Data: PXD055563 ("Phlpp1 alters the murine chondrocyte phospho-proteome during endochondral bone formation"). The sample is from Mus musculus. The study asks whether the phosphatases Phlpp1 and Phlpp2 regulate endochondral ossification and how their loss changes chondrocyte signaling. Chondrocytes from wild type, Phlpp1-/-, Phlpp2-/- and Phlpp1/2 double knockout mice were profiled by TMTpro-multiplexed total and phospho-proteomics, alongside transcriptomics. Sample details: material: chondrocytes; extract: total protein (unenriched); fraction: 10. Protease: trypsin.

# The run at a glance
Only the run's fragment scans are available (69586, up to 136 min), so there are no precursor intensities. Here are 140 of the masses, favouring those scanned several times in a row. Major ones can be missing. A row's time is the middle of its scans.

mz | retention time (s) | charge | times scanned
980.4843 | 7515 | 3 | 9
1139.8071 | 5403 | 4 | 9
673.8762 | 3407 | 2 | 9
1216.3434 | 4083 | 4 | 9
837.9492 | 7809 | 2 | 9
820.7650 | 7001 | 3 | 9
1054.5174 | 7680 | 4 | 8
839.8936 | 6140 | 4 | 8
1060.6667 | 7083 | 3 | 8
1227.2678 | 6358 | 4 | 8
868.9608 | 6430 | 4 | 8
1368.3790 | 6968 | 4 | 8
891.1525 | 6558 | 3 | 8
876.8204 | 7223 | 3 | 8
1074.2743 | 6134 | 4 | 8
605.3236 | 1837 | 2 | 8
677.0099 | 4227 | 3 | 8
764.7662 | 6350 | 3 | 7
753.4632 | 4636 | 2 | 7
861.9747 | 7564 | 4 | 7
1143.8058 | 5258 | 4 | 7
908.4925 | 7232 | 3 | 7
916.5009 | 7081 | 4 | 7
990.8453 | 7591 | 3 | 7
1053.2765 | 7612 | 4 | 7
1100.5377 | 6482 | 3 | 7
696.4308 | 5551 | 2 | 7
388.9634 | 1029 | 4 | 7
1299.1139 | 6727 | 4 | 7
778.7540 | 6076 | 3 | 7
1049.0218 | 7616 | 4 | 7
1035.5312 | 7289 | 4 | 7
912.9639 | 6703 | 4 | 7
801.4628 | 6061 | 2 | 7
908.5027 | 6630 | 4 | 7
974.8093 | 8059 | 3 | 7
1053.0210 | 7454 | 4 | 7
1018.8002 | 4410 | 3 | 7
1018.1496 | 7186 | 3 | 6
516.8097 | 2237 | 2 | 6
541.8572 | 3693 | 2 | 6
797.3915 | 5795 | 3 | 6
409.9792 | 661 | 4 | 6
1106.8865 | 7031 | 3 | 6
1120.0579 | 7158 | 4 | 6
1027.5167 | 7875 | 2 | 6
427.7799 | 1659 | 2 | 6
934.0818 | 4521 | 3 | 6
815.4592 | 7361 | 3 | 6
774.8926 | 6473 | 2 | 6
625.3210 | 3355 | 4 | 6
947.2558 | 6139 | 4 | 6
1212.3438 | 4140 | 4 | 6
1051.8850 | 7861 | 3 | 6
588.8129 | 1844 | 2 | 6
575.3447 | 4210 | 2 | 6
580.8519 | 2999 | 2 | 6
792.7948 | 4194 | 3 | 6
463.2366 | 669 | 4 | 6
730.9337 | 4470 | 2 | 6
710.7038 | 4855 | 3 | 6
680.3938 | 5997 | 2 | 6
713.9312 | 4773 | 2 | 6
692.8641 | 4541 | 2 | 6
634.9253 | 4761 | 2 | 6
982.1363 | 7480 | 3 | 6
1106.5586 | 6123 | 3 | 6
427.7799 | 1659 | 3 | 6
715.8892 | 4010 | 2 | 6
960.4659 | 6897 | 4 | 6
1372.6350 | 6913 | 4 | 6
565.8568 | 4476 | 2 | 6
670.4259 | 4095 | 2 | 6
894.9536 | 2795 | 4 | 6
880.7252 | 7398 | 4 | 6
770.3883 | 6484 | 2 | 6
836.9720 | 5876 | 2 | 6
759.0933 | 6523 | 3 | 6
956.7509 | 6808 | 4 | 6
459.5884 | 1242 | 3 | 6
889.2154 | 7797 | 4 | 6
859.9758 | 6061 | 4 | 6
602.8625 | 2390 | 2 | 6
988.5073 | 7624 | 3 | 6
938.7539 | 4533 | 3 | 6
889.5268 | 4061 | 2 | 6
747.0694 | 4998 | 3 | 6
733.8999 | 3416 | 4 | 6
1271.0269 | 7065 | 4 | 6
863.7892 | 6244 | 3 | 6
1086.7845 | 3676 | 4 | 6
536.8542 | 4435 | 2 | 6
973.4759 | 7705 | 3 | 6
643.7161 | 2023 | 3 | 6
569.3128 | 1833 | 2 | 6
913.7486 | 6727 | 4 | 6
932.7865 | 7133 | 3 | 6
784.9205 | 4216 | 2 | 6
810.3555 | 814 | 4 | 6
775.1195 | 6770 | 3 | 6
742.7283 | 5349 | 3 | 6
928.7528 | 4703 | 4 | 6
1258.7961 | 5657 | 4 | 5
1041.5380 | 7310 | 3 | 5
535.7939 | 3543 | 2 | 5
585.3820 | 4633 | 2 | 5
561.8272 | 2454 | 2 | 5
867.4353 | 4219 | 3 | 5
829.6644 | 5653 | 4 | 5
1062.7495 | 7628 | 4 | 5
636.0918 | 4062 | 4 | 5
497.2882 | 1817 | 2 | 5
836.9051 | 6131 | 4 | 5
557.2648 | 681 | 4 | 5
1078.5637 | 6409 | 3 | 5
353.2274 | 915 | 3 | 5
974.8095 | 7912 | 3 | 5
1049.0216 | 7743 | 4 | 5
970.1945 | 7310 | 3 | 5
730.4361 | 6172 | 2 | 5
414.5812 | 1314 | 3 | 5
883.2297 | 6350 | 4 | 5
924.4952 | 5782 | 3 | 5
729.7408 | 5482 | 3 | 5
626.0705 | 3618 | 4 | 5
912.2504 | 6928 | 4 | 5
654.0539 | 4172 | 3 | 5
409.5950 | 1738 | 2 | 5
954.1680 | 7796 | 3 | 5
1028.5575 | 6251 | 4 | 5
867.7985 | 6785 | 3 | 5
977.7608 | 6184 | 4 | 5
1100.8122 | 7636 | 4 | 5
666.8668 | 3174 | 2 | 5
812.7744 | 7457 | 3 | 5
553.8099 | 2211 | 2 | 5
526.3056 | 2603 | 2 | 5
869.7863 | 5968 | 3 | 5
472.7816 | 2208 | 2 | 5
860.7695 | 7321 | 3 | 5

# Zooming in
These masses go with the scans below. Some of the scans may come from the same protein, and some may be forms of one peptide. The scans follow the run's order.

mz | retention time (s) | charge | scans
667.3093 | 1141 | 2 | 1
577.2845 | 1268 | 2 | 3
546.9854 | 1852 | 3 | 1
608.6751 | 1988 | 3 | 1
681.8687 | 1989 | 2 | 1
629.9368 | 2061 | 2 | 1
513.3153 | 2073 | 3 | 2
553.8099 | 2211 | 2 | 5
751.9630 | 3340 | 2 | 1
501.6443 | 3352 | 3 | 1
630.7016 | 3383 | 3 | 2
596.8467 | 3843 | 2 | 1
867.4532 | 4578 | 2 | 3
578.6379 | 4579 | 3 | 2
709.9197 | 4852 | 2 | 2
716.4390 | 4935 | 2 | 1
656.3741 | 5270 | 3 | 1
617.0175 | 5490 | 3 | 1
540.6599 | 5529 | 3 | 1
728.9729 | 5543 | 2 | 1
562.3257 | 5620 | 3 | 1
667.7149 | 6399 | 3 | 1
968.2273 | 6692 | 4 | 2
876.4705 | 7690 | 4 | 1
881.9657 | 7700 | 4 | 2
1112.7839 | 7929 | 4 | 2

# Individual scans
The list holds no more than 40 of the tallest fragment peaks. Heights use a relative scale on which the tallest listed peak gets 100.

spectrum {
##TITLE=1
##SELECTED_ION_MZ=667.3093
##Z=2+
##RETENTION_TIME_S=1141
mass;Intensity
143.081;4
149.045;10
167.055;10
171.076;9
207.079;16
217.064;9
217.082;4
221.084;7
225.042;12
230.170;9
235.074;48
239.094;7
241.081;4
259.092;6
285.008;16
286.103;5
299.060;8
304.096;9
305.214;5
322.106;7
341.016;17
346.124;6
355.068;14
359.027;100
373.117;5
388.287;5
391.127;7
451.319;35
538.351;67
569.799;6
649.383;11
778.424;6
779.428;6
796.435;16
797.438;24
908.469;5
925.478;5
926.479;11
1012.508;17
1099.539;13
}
Identified fragments:
451.319	y1 +K[+304.2071]
538.351	y2 +S
796.435	y4 +EE
925.478	y5 +E
1012.508	y6 +S
1099.539	y7 +S
235.074	b2 +M[+15.9949]S
322.106	b3 +S
649.383	y3-H2O
778.424	y4-H2O
171.076	b2-CH4SO
217.064	b2-H2O
304.096	b3-H2O
391.127	b4-H2O
207.079	a2
217.082	internal SE
241.081	internal EE-H2O
259.092	internal EE
346.124	internal SEE
305.214	whole tag
Possible peptides:
1. M[+15.9949]SSSEEESK[+304.2071] (confidence 0.99)
From: Tyrosine--tRNA ligase, cytoplasmic (Yars1, Q91WQ3)

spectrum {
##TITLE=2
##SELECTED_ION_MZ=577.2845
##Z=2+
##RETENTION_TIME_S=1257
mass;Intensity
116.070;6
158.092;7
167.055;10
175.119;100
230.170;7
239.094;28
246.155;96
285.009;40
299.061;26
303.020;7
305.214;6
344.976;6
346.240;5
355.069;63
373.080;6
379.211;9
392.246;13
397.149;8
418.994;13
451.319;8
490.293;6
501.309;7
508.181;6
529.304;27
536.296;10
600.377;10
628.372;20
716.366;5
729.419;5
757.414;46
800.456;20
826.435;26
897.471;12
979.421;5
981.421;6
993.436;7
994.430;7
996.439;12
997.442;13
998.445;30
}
Identified fragments:
175.119	y1 +R
246.155	y2 +A
397.149	y3 +C[+47.9847]
392.246	b1 +[+304.2071]-S
529.304	b2 +H
628.372	b3 +V
757.414	b4 +E
379.211	b4²⁺
158.092	y1-NH3
508.181	y4-H2O
501.309	a2
600.377	a3
729.419	a4
305.214	whole tag
Possible peptides:
1. [+304.2071]-SHVEC[+47.9847]AR (confidence 0.90)
From: WD40 repeat-containing protein SMU1 (Smu1, Q3UKJ7)

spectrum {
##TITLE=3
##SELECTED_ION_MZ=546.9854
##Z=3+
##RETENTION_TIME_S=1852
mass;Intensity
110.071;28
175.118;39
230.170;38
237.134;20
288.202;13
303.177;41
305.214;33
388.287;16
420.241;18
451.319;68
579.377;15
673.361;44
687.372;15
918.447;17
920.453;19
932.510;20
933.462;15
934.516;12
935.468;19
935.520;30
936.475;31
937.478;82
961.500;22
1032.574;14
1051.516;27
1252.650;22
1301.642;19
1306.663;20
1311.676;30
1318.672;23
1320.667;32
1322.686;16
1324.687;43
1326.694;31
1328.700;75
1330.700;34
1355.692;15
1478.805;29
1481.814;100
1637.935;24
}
Identified fragments:
451.319	y1 +K[+304.2071]
579.377	y2 +Q
961.500	b5
687.372	b3-NH3
305.214	whole tag
Possible peptides:
1. [+304.2071]-NREEQVQK[+304.2071] (confidence 0.90)
From: a variant or close relative of Ankyrin repeat domain-containing protein 17 (Ankrd17, Q99NH0)

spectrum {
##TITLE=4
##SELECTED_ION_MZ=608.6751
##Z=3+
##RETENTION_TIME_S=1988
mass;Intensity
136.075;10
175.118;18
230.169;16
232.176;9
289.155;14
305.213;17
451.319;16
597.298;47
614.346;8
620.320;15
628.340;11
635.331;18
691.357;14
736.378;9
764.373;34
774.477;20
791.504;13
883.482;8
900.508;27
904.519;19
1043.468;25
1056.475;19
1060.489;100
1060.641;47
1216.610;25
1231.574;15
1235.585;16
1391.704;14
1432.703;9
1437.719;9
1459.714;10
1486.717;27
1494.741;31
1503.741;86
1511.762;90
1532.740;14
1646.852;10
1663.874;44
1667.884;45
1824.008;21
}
Identified fragments:
451.319	y1 +K[+304.2071]
791.504	y4 +PSR
1060.641	y7 +PAT
635.331	b4
764.373	b5 +E
774.477	y4-NH3
736.378	a5
1824.008	prec
305.213	whole tag
Possible peptides:
1. [+304.2071]-GSGEEPATPSRK[+304.2071] (confidence 0.90)
From: Ran GTPase-activating protein 1 (Rangap1, P46061)

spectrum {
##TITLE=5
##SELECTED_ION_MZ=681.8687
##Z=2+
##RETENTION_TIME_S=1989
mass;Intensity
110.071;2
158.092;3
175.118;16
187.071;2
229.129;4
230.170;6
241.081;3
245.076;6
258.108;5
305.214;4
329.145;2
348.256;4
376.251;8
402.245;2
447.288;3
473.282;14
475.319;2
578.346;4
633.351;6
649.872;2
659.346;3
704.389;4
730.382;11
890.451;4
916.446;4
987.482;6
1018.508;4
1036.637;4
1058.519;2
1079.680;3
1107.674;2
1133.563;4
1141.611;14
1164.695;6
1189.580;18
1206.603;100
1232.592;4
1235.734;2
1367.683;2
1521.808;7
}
Identified fragments:
175.118	y1 +R
402.245	y4 +GVA
473.282	y5 +A
659.346	y7 +GE
730.382	y8 +A
916.446	y10 +GE
987.482	y11 +A
376.251	b1 +[+304.2071]-A
447.288	b2 +A
633.351	b4 +GE
704.389	b5 +A
890.451	b7 +GE
1018.508	b9 +AG
158.092	y1-NH3
229.129	y2-NH3
348.256	a1
258.108	internal AGE
329.145	internal AGEA
305.214	whole tag
Possible peptides:
1. [+304.2071]-AAGEAGEAGVAR (confidence 0.99)
From: Splicing factor ESS-2 homolog (Ess2, O70279)

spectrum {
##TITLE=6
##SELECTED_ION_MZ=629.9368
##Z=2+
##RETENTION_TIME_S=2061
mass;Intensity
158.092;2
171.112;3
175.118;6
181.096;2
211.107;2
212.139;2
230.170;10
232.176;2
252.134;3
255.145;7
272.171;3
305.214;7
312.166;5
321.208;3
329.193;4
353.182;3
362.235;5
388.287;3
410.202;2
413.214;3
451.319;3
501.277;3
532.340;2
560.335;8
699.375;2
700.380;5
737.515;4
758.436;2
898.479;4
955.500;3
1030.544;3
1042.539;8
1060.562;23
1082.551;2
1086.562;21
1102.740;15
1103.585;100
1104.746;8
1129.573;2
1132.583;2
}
Identified fragments: no assignments
Possible peptides: no confident match
Seems to contain ions of: [+304.2071]-GPTPTATGPR (2+, m/z 629.86): y1 175.118, y2 272.171, y3 329.193, y5 501.277, b3 560.335, y7 699.375, b5 758.436

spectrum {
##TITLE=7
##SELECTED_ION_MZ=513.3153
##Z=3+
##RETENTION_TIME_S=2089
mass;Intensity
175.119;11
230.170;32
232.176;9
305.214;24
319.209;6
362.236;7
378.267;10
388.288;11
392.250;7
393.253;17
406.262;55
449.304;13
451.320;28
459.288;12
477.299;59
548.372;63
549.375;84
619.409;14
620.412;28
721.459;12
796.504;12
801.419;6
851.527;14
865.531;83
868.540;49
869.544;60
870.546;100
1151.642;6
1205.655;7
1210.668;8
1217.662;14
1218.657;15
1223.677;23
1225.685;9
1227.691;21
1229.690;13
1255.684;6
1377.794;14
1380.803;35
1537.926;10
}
Identified fragments:
175.119	y1 +R
801.419	y6
1537.926	prec
305.214	whole tag
Possible peptides:
1. [+304.2071]-K[+304.2071]LQEQQR (confidence 0.45)
2. [+304.2071]-K[+304.2071]IQQEQR (confidence 0.45)
Different peptides fit this precursor.
From: Nucleobindin-1 (Nucb1, Q02819), if the peptide is right

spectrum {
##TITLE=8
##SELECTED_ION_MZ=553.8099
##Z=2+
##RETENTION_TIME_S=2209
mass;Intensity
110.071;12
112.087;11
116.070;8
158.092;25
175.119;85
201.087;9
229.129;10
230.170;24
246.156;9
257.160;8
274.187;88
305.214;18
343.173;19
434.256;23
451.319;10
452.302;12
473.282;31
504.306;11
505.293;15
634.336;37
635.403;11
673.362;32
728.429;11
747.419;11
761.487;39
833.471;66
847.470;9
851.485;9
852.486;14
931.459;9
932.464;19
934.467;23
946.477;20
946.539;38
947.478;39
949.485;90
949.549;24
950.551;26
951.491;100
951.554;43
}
Identified fragments:
175.119	y1 +R
246.156	y2 +A
473.282	y4 +LN
673.362	y6 +AE
434.256	b1 +[+304.2071]-E
505.293	b2 +A
634.336	b3 +E
747.419	b4 +L
158.092	y1-NH3
229.129	y2-NH3
343.173	y3-NH3
112.087	R-NH3 immonium
305.214	whole tag
Possible peptides:
1. [+304.2071]-EAELNAR (confidence 0.99)
From: Nucleobindin-1 (Nucb1, Q02819) (or a close relative)

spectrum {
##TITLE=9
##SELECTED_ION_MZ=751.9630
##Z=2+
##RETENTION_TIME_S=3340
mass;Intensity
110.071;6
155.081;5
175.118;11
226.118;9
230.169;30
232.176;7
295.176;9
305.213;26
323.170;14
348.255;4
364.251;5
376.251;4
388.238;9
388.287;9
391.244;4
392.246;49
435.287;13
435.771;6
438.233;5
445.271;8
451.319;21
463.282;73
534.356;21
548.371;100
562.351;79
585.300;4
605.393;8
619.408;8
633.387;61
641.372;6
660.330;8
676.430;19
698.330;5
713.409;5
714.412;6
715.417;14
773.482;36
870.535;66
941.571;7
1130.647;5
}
Identified fragments:
451.319	y1 +K[+304.2071]
548.371	y2 +P
619.408	y3 +A
676.430	y4 +G
773.482	y5 +P
870.535	y6 +P
435.771	y6²⁺
941.571	y7 +A
392.246	b1 +[+304.2071]-S
463.282	b2 +A
562.351	b3 +V
633.387	b4 +A
445.271	b2-H2O
364.251	a1
435.287	a2
534.356	a3
605.393	a4
155.081	internal PG
226.118	internal PGA
323.170	internal APPG
305.213	whole tag
Possible peptides:
1. [+304.2071]-SAVAPPGAPK[+304.2071] (confidence 0.99)
From: Eukaryotic peptide chain release factor GTP-binding subunit ERF3A (Gspt1, Q8R050)

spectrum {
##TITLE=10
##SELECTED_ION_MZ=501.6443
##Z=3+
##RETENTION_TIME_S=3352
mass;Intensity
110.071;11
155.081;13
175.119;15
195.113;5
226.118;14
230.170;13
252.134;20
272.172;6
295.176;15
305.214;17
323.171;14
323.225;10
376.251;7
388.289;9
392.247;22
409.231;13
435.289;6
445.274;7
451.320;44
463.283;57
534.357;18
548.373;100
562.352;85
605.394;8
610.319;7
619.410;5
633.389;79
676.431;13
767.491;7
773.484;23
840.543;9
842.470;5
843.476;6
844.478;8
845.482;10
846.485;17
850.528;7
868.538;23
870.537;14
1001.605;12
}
Same neutral mass as scan 9, in a different charge state and at about the same time. The peaks in common include that scan's b3, b4, y1, y2, y3, y4, y5 and y6.
Identified fragments:
451.320	y1 +K[+304.2071]
548.373	y2 +P
619.410	y3 +A
676.431	y4 +G
773.484	y5 +P
870.537	y6 +P
392.247	b1 +[+304.2071]-S
463.283	b2 +A
562.352	b3 +V
633.389	b4 +A
445.274	b2-H2O
435.289	a2
534.357	a3
605.394	a4
155.081	internal PG
195.113	internal PP
226.118	internal PGA
252.134	internal PPG
323.171	internal APPG
305.214	whole tag
Possible peptides:
1. [+304.2071]-SAVAPPGAPK[+304.2071] (confidence 0.99)
From: Eukaryotic peptide chain release factor GTP-binding subunit ERF3A (Gspt1, Q8R050)

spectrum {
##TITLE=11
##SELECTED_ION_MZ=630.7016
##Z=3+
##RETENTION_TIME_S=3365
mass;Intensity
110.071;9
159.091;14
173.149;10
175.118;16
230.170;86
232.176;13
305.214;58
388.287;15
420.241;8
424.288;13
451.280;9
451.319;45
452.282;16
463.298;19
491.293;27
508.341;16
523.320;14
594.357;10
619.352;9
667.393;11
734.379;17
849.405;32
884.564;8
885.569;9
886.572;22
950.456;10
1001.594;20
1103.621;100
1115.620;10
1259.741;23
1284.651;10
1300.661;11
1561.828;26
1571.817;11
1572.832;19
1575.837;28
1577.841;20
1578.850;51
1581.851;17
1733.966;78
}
Identified fragments:
451.319	y1 +K[+304.2071]
491.293	b1 +[+304.2071]-W
619.352	b2 +Q
734.379	b3 +D
849.405	b4 +D
950.456	b5 +T
463.298	a1
159.091	W immonium
305.214	whole tag
Possible peptides:
1. [+304.2071]-WQDDTGK[+304.2071]K[+304.2071] (confidence 0.99)
From: Large ribosomal subunit protein uL3 (Rpl3, P27659)

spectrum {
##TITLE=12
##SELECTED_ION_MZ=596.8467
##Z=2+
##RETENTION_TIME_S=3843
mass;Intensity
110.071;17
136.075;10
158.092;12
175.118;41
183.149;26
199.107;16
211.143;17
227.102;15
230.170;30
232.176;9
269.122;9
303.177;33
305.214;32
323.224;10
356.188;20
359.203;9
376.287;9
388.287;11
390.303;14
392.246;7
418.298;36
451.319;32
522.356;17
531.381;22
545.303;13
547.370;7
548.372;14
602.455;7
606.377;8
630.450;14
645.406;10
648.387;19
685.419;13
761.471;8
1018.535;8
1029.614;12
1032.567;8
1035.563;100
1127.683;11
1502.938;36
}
Identified fragments:
175.118	y1 +R
303.177	y2 +Q
545.303	y4 +LE
418.298	b1 +[+304.2071]-L
648.387	b3 +TE
761.471	b4 +L
158.092	y1-NH3
390.303	a1
305.214	whole tag
Possible peptides:
1. [+304.2071]-LTELEQR (confidence 0.95)
From: Ankyrin repeat domain-containing protein 17 (Ankrd17, Q99NH0)

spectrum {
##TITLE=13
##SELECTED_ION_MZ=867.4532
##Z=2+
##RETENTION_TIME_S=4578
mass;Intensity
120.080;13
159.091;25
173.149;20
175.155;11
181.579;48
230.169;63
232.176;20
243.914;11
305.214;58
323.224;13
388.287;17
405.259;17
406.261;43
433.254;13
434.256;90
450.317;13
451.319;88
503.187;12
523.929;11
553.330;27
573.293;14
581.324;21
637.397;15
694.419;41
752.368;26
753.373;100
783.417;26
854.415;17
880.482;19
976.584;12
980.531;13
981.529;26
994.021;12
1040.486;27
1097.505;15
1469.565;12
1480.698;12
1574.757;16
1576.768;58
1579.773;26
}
Identified fragments:
451.319	y1 +K[+304.2071]
637.397	y2 +W
694.419	y3 +G
880.482	y5 +GE
981.529	y6 +T
434.256	b1 +[+304.2071]-E
581.324	b2 +F
753.373	b4 +GD
854.415	b5 +T
1040.486	b7 +GE
1097.505	b8 +G
406.261	a1
553.330	a2
120.080	F immonium
159.091	W immonium
305.214	whole tag
Possible peptides:
1. [+304.2071]-EFGDTGEGWK[+304.2071] (confidence 0.99)
From: Nucleobindin-1 (Nucb1, Q02819)

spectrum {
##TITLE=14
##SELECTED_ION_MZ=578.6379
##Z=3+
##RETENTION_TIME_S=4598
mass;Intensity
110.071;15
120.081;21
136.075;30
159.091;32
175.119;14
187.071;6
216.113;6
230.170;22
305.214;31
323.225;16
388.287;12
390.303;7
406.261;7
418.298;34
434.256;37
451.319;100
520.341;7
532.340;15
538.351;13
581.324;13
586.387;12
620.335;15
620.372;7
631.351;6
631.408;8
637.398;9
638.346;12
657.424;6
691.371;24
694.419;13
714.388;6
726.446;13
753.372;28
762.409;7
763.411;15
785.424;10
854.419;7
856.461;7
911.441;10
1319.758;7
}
Same neutral mass as scan 13, in a different charge state and at about the same time. Recurring here: that scan's b1, b2, b4, b5, y1, y2 and y3.
Identified fragments:
451.319	y1 +K[+304.2071]
637.398	y2 +W
694.419	y3 +G
434.256	b1 +[+304.2071]-E
581.324	b2 +F
638.346	b3 +G
753.372	b4 +D
854.419	b5 +T
911.441	b6 +G
620.372	y2-NH3
620.335	b3-H2O
406.261	a1
187.071	internal GE
120.081	F immonium
159.091	W immonium
305.214	whole tag
Possible peptides:
1. [+304.2071]-EFGDTGEGWK[+304.2071] (confidence 0.99)
From: Nucleobindin-1 (Nucb1, Q02819)

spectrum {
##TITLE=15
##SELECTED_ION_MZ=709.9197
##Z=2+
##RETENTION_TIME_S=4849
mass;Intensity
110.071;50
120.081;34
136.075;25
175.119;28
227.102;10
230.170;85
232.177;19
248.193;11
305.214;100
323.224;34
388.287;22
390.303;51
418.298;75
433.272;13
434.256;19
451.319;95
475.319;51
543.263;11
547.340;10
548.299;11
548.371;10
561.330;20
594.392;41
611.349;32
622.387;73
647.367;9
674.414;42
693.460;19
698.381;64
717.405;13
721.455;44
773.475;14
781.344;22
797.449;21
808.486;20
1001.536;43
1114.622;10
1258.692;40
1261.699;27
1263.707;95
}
Identified fragments:
451.319	y1 +K[+304.2071]
611.349	y2 +C[+57.0215]
698.381	y3 +S
797.449	y4 +V
1001.536	y6 +GF
418.298	b1 +[+304.2071]-L
475.319	b2 +G
622.387	b3 +F
721.455	b4 +V
808.486	b5 +S
390.303	a1
594.392	a3
693.460	a4
120.081	F immonium
305.214	whole tag
Possible peptides:
1. [+304.2071]-LGFVSC[+57.0215]K[+304.2071] (confidence 0.99)
From: Tyrosine--tRNA ligase, cytoplasmic (Yars1, Q91WQ3)

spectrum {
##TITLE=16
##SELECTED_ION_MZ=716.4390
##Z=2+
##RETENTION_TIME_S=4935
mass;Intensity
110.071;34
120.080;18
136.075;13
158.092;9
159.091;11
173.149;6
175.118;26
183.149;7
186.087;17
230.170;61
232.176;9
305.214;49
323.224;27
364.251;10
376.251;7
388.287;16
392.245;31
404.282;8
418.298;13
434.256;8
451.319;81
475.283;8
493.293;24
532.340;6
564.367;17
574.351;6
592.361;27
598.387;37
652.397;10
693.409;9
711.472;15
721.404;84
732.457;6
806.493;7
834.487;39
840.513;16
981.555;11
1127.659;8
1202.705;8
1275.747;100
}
Identified fragments:
451.319	y1 +K[+304.2071]
598.387	y2 +F
711.472	y3 +I
840.513	y4 +E
392.245	b1 +[+304.2071]-S
493.293	b2 +T
592.361	b3 +V
721.404	b4 +E
834.487	b5 +I
981.555	b6 +F
475.283	b2-H2O
574.351	b3-H2O
364.251	a1
564.367	a3
693.409	a4
806.493	a5
120.080	F immonium
305.214	whole tag
Possible peptides:
1. [+304.2071]-STVEIFK[+304.2071] (confidence 0.99)
From: Serum paraoxonase/arylesterase 2 (Pon2, Q62086) (or a close relative)

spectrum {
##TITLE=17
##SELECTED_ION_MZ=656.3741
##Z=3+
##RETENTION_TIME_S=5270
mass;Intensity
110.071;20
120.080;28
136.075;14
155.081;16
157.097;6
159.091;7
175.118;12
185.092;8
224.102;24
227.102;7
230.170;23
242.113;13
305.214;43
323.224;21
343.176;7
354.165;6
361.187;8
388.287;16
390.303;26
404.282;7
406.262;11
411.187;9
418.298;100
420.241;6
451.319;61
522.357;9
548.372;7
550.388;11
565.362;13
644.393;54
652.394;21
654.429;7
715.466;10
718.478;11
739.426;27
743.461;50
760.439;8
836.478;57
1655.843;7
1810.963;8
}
Identified fragments:
451.319	y1 +K[+304.2071]
565.362	y2 +N
652.394	y3 +S
739.426	y4 +S
836.478	y5 +P
418.298	b1 +[+304.2071]-I
644.393	b3 +PE
743.461	b4 +V
390.303	a1
715.466	a4
155.081	internal PG
157.097	internal PS-CO
185.092	internal PS
224.102	internal PGS-H2O
227.102	internal PE
242.113	internal PGS
120.080	F immonium
305.214	whole tag
Possible peptides:
1. [+304.2071]-IPEVPGSFPSSNK[+304.2071] (confidence 0.99)
From: Beta-1,3-galactosyl-O-glycosyl-glycoprotein beta-1,6-N-acetylglucosaminyltransferase (Gcnt1, Q09324)

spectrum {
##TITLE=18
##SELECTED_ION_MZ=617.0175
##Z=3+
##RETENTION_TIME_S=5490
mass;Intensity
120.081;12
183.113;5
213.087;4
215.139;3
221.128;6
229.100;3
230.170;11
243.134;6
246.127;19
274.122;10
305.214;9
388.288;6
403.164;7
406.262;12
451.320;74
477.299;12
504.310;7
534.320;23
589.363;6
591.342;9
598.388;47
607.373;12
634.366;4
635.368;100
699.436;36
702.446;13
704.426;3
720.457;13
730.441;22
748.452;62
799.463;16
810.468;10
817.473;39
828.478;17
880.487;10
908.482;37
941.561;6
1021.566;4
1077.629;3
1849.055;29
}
Identified fragments:
451.320	y1 +K[+304.2071]
598.388	y2 +F
699.436	y3 +T
828.478	y4 +E
941.561	y5 +L
406.262	b1 +[+304.2071]-T
477.299	b2 +A
534.320	b3 +G
635.368	b4 +T
748.452	b5 +I
908.482	b6 +C[+57.0215]
1021.566	b7 +L
810.468	y4-H2O
730.441	b5-H2O
607.373	a4
720.457	a5
880.487	a6
215.139	internal TI
243.134	internal LE
246.127	internal IC[+57.0215]-CO
274.122	internal IC[+57.0215]
403.164	internal C[+57.0215]LE
120.081	F immonium
305.214	whole tag
Possible peptides:
1. [+304.2071]-TAGTIC[+57.0215]LETFK[+304.2071] (confidence 0.99)
From: Eukaryotic peptide chain release factor GTP-binding subunit ERF3A (Gspt1, Q8R050) (or a close relative)

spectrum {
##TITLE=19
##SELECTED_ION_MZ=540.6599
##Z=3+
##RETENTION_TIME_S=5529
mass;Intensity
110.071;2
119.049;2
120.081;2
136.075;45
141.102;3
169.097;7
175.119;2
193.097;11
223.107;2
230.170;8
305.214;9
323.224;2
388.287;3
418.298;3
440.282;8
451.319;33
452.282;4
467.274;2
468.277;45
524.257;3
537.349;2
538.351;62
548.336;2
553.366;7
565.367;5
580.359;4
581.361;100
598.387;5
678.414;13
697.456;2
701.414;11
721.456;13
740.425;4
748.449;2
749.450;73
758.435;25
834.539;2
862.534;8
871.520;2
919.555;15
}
Identified fragments:
451.319	y1 +K[+304.2071]
538.351	y2 +S
701.414	y3 +Y
758.435	y4 +G
871.520	y5 +L
468.277	b1 +[+304.2071]-Y
581.361	b2 +L
678.414	b3 +P
749.450	b4 +A
862.534	b5 +L
919.555	b6 +G
740.425	y4-H2O
440.282	a1
553.366	a2
721.456	a4
834.539	a5
141.102	internal PA-CO
169.097	internal PA
136.075	Y immonium
305.214	whole tag
Possible peptides:
1. [+304.2071]-YLPALGYSK[+304.2071] (confidence 0.99)
From: Tyrosine--tRNA ligase, cytoplasmic (Yars1, Q91WQ3)

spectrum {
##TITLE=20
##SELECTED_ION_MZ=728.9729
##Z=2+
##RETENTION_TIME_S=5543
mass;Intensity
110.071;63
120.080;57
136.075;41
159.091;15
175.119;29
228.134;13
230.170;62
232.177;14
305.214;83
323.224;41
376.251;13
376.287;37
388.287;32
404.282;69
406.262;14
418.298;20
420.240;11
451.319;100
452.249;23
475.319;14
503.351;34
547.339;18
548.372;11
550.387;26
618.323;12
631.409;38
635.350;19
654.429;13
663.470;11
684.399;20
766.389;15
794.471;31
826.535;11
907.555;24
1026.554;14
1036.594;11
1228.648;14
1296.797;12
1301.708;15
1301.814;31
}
Identified fragments:
451.319	y1 +K[+304.2071]
550.387	y2 +V
663.470	y3 +L
826.535	y4 +Y
404.282	b1 +[+304.2071]-V
503.351	b2 +V
631.409	b3 +Q
794.471	b4 +Y
907.555	b5 +L
376.287	a1
136.075	Y immonium
305.214	whole tag
Possible peptides:
1. [+304.2071]-VVQYLVK[+304.2071] (confidence 0.99)
From: a variant or close relative of Ankyrin repeat domain-containing protein 17 (Ankrd17, Q99NH0)

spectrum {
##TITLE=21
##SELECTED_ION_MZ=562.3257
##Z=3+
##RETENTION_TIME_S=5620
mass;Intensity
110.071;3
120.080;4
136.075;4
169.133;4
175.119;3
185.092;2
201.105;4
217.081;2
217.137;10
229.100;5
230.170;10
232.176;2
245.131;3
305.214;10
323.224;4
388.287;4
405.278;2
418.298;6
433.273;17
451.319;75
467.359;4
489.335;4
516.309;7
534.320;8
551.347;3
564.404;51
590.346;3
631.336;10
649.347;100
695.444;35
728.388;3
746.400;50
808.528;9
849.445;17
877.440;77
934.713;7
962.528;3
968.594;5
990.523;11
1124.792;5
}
Identified fragments:
451.319	y1 +K[+304.2071]
564.404	y2 +L
695.444	y3 +M
808.528	y4 +I
433.273	b1 +[+304.2071]-Q
534.320	b2 +T
649.347	b3 +D
746.400	b4 +P
877.440	b5 +M
990.523	b6 +I
516.309	b2-H2O
631.336	b3-H2O
728.388	b4-H2O
405.278	a1
849.445	a5
962.528	a6
201.105	internal PM-CO
217.081	internal TD
217.137	internal MI-CO
229.100	internal PM
245.131	internal MI
305.214	whole tag
Possible peptides:
1. [+304.2071]-QTDPMIMLK[+304.2071] (confidence 0.99)
From: WD40 repeat-containing protein SMU1 (Smu1, Q3UKJ7)

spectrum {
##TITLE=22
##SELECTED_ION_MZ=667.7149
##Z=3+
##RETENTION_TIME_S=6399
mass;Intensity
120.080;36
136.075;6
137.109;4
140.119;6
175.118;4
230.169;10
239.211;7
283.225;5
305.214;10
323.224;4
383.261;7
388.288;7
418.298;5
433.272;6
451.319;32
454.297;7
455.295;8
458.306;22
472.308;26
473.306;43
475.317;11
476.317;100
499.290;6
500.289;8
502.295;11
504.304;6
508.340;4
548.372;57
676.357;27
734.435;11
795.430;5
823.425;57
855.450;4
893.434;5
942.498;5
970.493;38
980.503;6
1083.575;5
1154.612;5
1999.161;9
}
Identified fragments:
451.319	y1 +K[+304.2071]
548.372	y2 +P
734.435	y4 +GE
433.272	b1 +[+304.2071]-Q
676.357	b3 +EN
823.425	b4 +F
970.493	b5 +F
1083.575	b6 +I
1154.612	b7 +A
795.430	a4
942.498	a5
120.080	F immonium
305.214	whole tag
Possible peptides:
1. [+304.2071]-QENFFIALGEPK[+304.2071] (confidence 0.99)
From: Isoform 2 of Sodium/calcium exchanger 3 (Slc8a3, S4R2P9-2) (or a close relative)

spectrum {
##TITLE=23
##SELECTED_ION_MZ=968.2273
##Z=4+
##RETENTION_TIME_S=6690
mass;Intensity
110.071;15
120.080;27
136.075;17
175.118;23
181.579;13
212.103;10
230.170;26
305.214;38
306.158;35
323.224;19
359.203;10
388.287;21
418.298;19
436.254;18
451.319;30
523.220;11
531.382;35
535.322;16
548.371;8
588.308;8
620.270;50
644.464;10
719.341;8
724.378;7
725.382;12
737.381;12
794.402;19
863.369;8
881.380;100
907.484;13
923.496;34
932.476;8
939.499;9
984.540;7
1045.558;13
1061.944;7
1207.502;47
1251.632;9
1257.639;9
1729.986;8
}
Identified fragments:
175.118	y1 +R
306.158	y2 +M
881.380	y7
1207.502	y10 +PND
436.254	b1 +[+304.2071]-M
535.322	b2 +V
737.381	b4 +SN[+0.9840]
794.402	b5 +G
907.484	b6 +I
923.496	b11²⁺
863.369	y7-H2O
212.103	internal PN
523.220	internal PFYD
620.270	internal PPFYD
719.341	internal PPFYDV
120.080	F immonium
136.075	Y immonium
305.214	whole tag
Possible peptides:
1. [+304.2071]-MVSN[+0.9840]GIVEDYK[+304.2071]PPFYDVVPNDPSFEDMR (confidence 0.90)
From: Activin receptor type-1 (Acvr1, P37172)

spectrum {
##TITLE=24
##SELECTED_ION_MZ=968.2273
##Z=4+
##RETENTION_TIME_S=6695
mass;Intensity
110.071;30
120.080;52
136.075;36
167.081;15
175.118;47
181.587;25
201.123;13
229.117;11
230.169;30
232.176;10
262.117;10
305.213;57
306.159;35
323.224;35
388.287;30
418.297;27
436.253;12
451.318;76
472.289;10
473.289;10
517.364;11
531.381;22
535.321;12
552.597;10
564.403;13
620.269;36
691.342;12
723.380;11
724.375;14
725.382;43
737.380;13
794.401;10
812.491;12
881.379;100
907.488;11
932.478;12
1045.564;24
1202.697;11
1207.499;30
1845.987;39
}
Same precursor as scan 23 and at about the same time. Shared peaks include that scan's b2, b4, b5, b6, y1, y2, y7 and y10.
Identified fragments:
175.118	y1 +R
306.159	y2 +M
881.379	y7
1207.499	y10 +PND
436.253	b1 +[+304.2071]-M
535.321	b2 +V
737.380	b4 +SN[+0.9840]
794.401	b5 +G
907.488	b6 +I
1845.987	b11
620.269	internal PPFYD
120.080	F immonium
136.075	Y immonium
305.213	whole tag
Possible peptides:
1. [+304.2071]-MVSN[+0.9840]GIVEDYK[+304.2071]PPFYDVVPNDPSFEDMR (confidence 0.90)
From: Activin receptor type-1 (Acvr1, P37172)

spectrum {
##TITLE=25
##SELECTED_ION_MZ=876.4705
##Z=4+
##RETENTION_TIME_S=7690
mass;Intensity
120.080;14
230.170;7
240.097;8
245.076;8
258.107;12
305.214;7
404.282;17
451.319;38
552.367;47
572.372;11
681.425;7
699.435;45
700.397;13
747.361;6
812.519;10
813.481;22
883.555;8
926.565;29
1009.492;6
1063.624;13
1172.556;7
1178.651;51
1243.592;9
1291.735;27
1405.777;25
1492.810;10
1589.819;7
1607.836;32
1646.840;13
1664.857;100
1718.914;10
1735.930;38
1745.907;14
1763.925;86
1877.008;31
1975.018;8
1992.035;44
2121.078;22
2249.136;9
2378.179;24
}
Identified fragments:
451.319	y1 +K[+304.2071]
552.367	y2 +T
699.435	y3 +F
812.519	y4 +L
883.555	y5 +A
700.397	b3 +[+304.2071]-TFF
813.481	b4 +I
926.565	b5 +L
1063.624	b6 +H
1178.651	b7 +D
1291.735	b8 +I
1405.777	b9 +N
1492.810	b10 +S
1607.836	b11 +D
1664.857	b12 +G
1763.925	b13 +V
1877.008	b14 +L
1992.035	b15 +D
2121.078	b16 +E
2249.136	b17 +Q
2378.179	b18 +E
681.425	y3-H2O
1589.819	b11-H2O
1646.840	b12-H2O
1745.907	b13-H2O
1975.018	b15-NH3
1735.930	a13
240.097	internal EQ-H2O
245.076	internal DE
258.107	internal EQ
120.080	F immonium
305.214	whole tag
Possible peptides:
1. [+304.2071]-TFFILHDINSDGVLDEQELEALFTK[+304.2071] (confidence 0.99)
From: Nucleobindin-1 (Nucb1, Q02819)

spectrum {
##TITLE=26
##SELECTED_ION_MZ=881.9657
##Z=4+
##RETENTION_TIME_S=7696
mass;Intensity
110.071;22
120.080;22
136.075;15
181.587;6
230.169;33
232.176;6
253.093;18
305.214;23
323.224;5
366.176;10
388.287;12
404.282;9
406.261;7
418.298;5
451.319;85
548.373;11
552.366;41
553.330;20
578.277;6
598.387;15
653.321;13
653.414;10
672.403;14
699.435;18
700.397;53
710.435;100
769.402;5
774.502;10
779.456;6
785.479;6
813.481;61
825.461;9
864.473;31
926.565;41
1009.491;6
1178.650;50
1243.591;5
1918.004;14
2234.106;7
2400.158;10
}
Compared with scan 25, the neutral mass is about 21.98 Da heavier. Recurring here: that scan's b3, b4, b5, b7, y1, y2 and y3. Moved by the same mass: that scan's b18 to 2400.158.
Identified fragments:
451.319	y1 +K[+304.2071]
552.366	y2 +T
699.435	y3 +F
1918.004	y14
2234.106	y17 +NSD
406.261	b1 +[+304.2071]-T
553.330	b2 +F
700.397	b3 +F
813.481	b4 +I
926.565	b5 +L
1178.650	b7 +HD
2400.158	b18
672.403	a3
253.093	internal HD
366.176	internal LHD
110.071	H immonium
120.080	F immonium
305.214	whole tag
Possible peptides:
1. [+304.2071]-TFFILHDINSDGVLDEQELEALFTK[+304.2071] plus a sodium ion in place of a proton (+21.982 Da), site not determined (confidence 0.90)
From: Nucleobindin-1 (Nucb1, Q02819)

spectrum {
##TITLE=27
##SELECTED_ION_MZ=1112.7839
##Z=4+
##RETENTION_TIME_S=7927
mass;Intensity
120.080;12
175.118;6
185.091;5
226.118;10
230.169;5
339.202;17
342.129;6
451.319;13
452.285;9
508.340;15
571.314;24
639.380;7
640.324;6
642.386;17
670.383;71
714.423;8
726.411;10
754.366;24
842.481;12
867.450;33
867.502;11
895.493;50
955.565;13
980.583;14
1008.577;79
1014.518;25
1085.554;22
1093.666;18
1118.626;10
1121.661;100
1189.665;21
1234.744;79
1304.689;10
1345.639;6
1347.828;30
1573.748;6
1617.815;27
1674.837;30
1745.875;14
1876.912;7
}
Identified fragments:
451.319	y1 +K[+304.2071]
508.340	y2 +G
639.380	y3 +M
726.411	y4 +S
640.324	b3 +[+304.2071]-GYD
754.366	b4 +N
867.450	b5 +L
1014.518	b6 +F
1085.554	b7 +A
1345.639	b9 +ME
1573.748	b11 +ID
342.129	internal PDE
120.080	F immonium
Possible peptides:
1. [+304.2071]-GYDNLFAMEIDPSLGVAELPDEFFEEDNM[+15.9949]LSMGK[+304.2071] (confidence 0.90)
From: ATPase GET3 (Get3, O54984)

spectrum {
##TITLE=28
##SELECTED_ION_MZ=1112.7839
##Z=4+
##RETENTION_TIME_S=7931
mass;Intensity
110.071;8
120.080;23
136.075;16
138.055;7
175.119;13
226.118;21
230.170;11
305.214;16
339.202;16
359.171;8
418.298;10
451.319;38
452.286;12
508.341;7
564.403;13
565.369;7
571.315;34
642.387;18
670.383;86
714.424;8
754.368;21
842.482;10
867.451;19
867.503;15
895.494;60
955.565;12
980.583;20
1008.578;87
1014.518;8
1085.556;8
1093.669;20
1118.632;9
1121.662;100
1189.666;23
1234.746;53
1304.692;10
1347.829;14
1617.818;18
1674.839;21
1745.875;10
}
Identified fragments:
451.319	y1 +K[+304.2071]
508.341	y2 +G
754.368	b4
867.451	b5 +L
1014.518	b6 +F
1085.556	b7 +A
120.080	F immonium
136.075	Y immonium
305.214	whole tag
Possible peptides:
1. [+304.2071]-GYDNLFAM[+15.9949]EIDPSLGVAELPDEFFEEDNMLSMGK[+304.2071] (confidence 0.25)
2. [+304.2071]-GYDNLFAMEIDPSLGVAELPDEFFEEDNM[+15.9949]LSMGK[+304.2071] (confidence 0.20)
3. [+304.2071]-GYDNLFAMEIDPSLGVAELPDEFFEEDNMLSM[+15.9949]GK[+304.2071] (confidence 0.10)
4. other (confidence 0.45)
Positional isomers that this scan does not fully resolve.
From: ATPase GET3 (Get3, O54984), if the peptide is right

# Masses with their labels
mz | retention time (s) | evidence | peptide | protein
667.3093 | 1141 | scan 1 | M[+15.9949]SSSEEESK[+304.2071] | Yars1
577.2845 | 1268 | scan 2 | [+304.2071]-SHVEC[+47.9847]AR | Smu1
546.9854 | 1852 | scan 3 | [+304.2071]-NREEQVQK[+304.2071] | a variant or close relative of Ankrd17
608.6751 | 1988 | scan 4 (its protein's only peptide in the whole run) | [+304.2071]-GSGEEPATPSRK[+304.2071] | Rangap1 (rests on one peptide)
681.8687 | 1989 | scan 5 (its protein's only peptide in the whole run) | [+304.2071]-AAGEAGEAGVAR | Ess2 (rests on one peptide)
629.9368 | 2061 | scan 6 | not assigned | -
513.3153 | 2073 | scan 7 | [+304.2071]-K[+304.2071]LQEQQR (only a guess) | Nucb1, if the peptide is right
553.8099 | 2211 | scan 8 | [+304.2071]-EAELNAR | Nucb1 (or a close relative)
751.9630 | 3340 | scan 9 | [+304.2071]-SAVAPPGAPK[+304.2071] | Gspt1
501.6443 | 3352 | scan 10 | [+304.2071]-SAVAPPGAPK[+304.2071] | Gspt1
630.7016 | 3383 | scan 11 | [+304.2071]-WQDDTGK[+304.2071]K[+304.2071] | Rpl3
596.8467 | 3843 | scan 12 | [+304.2071]-LTELEQR | Ankrd17
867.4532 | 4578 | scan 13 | [+304.2071]-EFGDTGEGWK[+304.2071] | Nucb1
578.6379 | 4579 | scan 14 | [+304.2071]-EFGDTGEGWK[+304.2071] | Nucb1
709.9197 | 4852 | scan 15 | [+304.2071]-LGFVSC[+57.0215]K[+304.2071] | Yars1
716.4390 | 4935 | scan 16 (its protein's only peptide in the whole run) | [+304.2071]-STVEIFK[+304.2071] | Pon2 (or a close relative) (rests on one peptide)
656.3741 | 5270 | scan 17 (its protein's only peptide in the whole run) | [+304.2071]-IPEVPGSFPSSNK[+304.2071] | Gcnt1 (rests on one peptide)
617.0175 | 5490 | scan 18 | [+304.2071]-TAGTIC[+57.0215]LETFK[+304.2071] | Gspt1 (or a close relative)
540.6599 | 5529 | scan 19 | [+304.2071]-YLPALGYSK[+304.2071] | Yars1
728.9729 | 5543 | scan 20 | [+304.2071]-VVQYLVK[+304.2071] | a variant or close relative of Ankrd17
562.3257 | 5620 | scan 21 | [+304.2071]-QTDPMIMLK[+304.2071] | Smu1
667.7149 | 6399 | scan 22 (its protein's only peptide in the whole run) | [+304.2071]-QENFFIALGEPK[+304.2071] | Slc8a3 (or a close relative) (rests on one peptide)
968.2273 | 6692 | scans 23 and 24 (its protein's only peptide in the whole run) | [+304.2071]-MVSN[+0.9840]GIVEDYK[+304.2071]PPFYDVVPNDPSFEDMR | Acvr1 (rests on one peptide)
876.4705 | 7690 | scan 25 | [+304.2071]-TFFILHDINSDGVLDEQELEALFTK[+304.2071] | Nucb1
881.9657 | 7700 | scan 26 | [+304.2071]-TFFILHDINSDGVLDEQELEALFTK[+304.2071] with a sodium ion in place of a proton (+21.982 Da) (unlocalised) | Nucb1
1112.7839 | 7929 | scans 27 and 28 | [+304.2071]-GYDNLFAMEIDPSLGVAELPDEFFEEDNM[+15.9949]LSMGK[+304.2071] | Get3

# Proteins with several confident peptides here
- Scans 1, 15 and 19: 3 peptides of Tyrosine--tRNA ligase, cytoplasmic (Yars1, Q91WQ3). These scans cover residues 198-206, 223-231 and 514-520 of its 528 residues.
- Scans 2 and 21: 2 peptides of WD40 repeat-containing protein SMU1 (Smu1, Q3UKJ7). These scans cover residues 99-107 and 215-221 of its 513 residues.
- Scans 3, 12 and 20: 3 peptides of Ankyrin repeat domain-containing protein 17 (Ankrd17, Q99NH0) or of its close relatives.
- Scans 8, 13, 14, 25 and 26: 3 peptides of Nucleobindin-1 (Nucb1, Q02819). These scans cover residues 246-270, 324-333 and 357-363 of its 459 residues. 1 of the peptides could also come from a close relative. Scan 7 may belong here too.
- Scans 9, 10 and 18: 2 peptides of Eukaryotic peptide chain release factor GTP-binding subunit ERF3A (Gspt1, Q8R050). These scans cover residues 199-208 and 596-606 of its 636 residues. 1 of the peptides could also come from a close relative.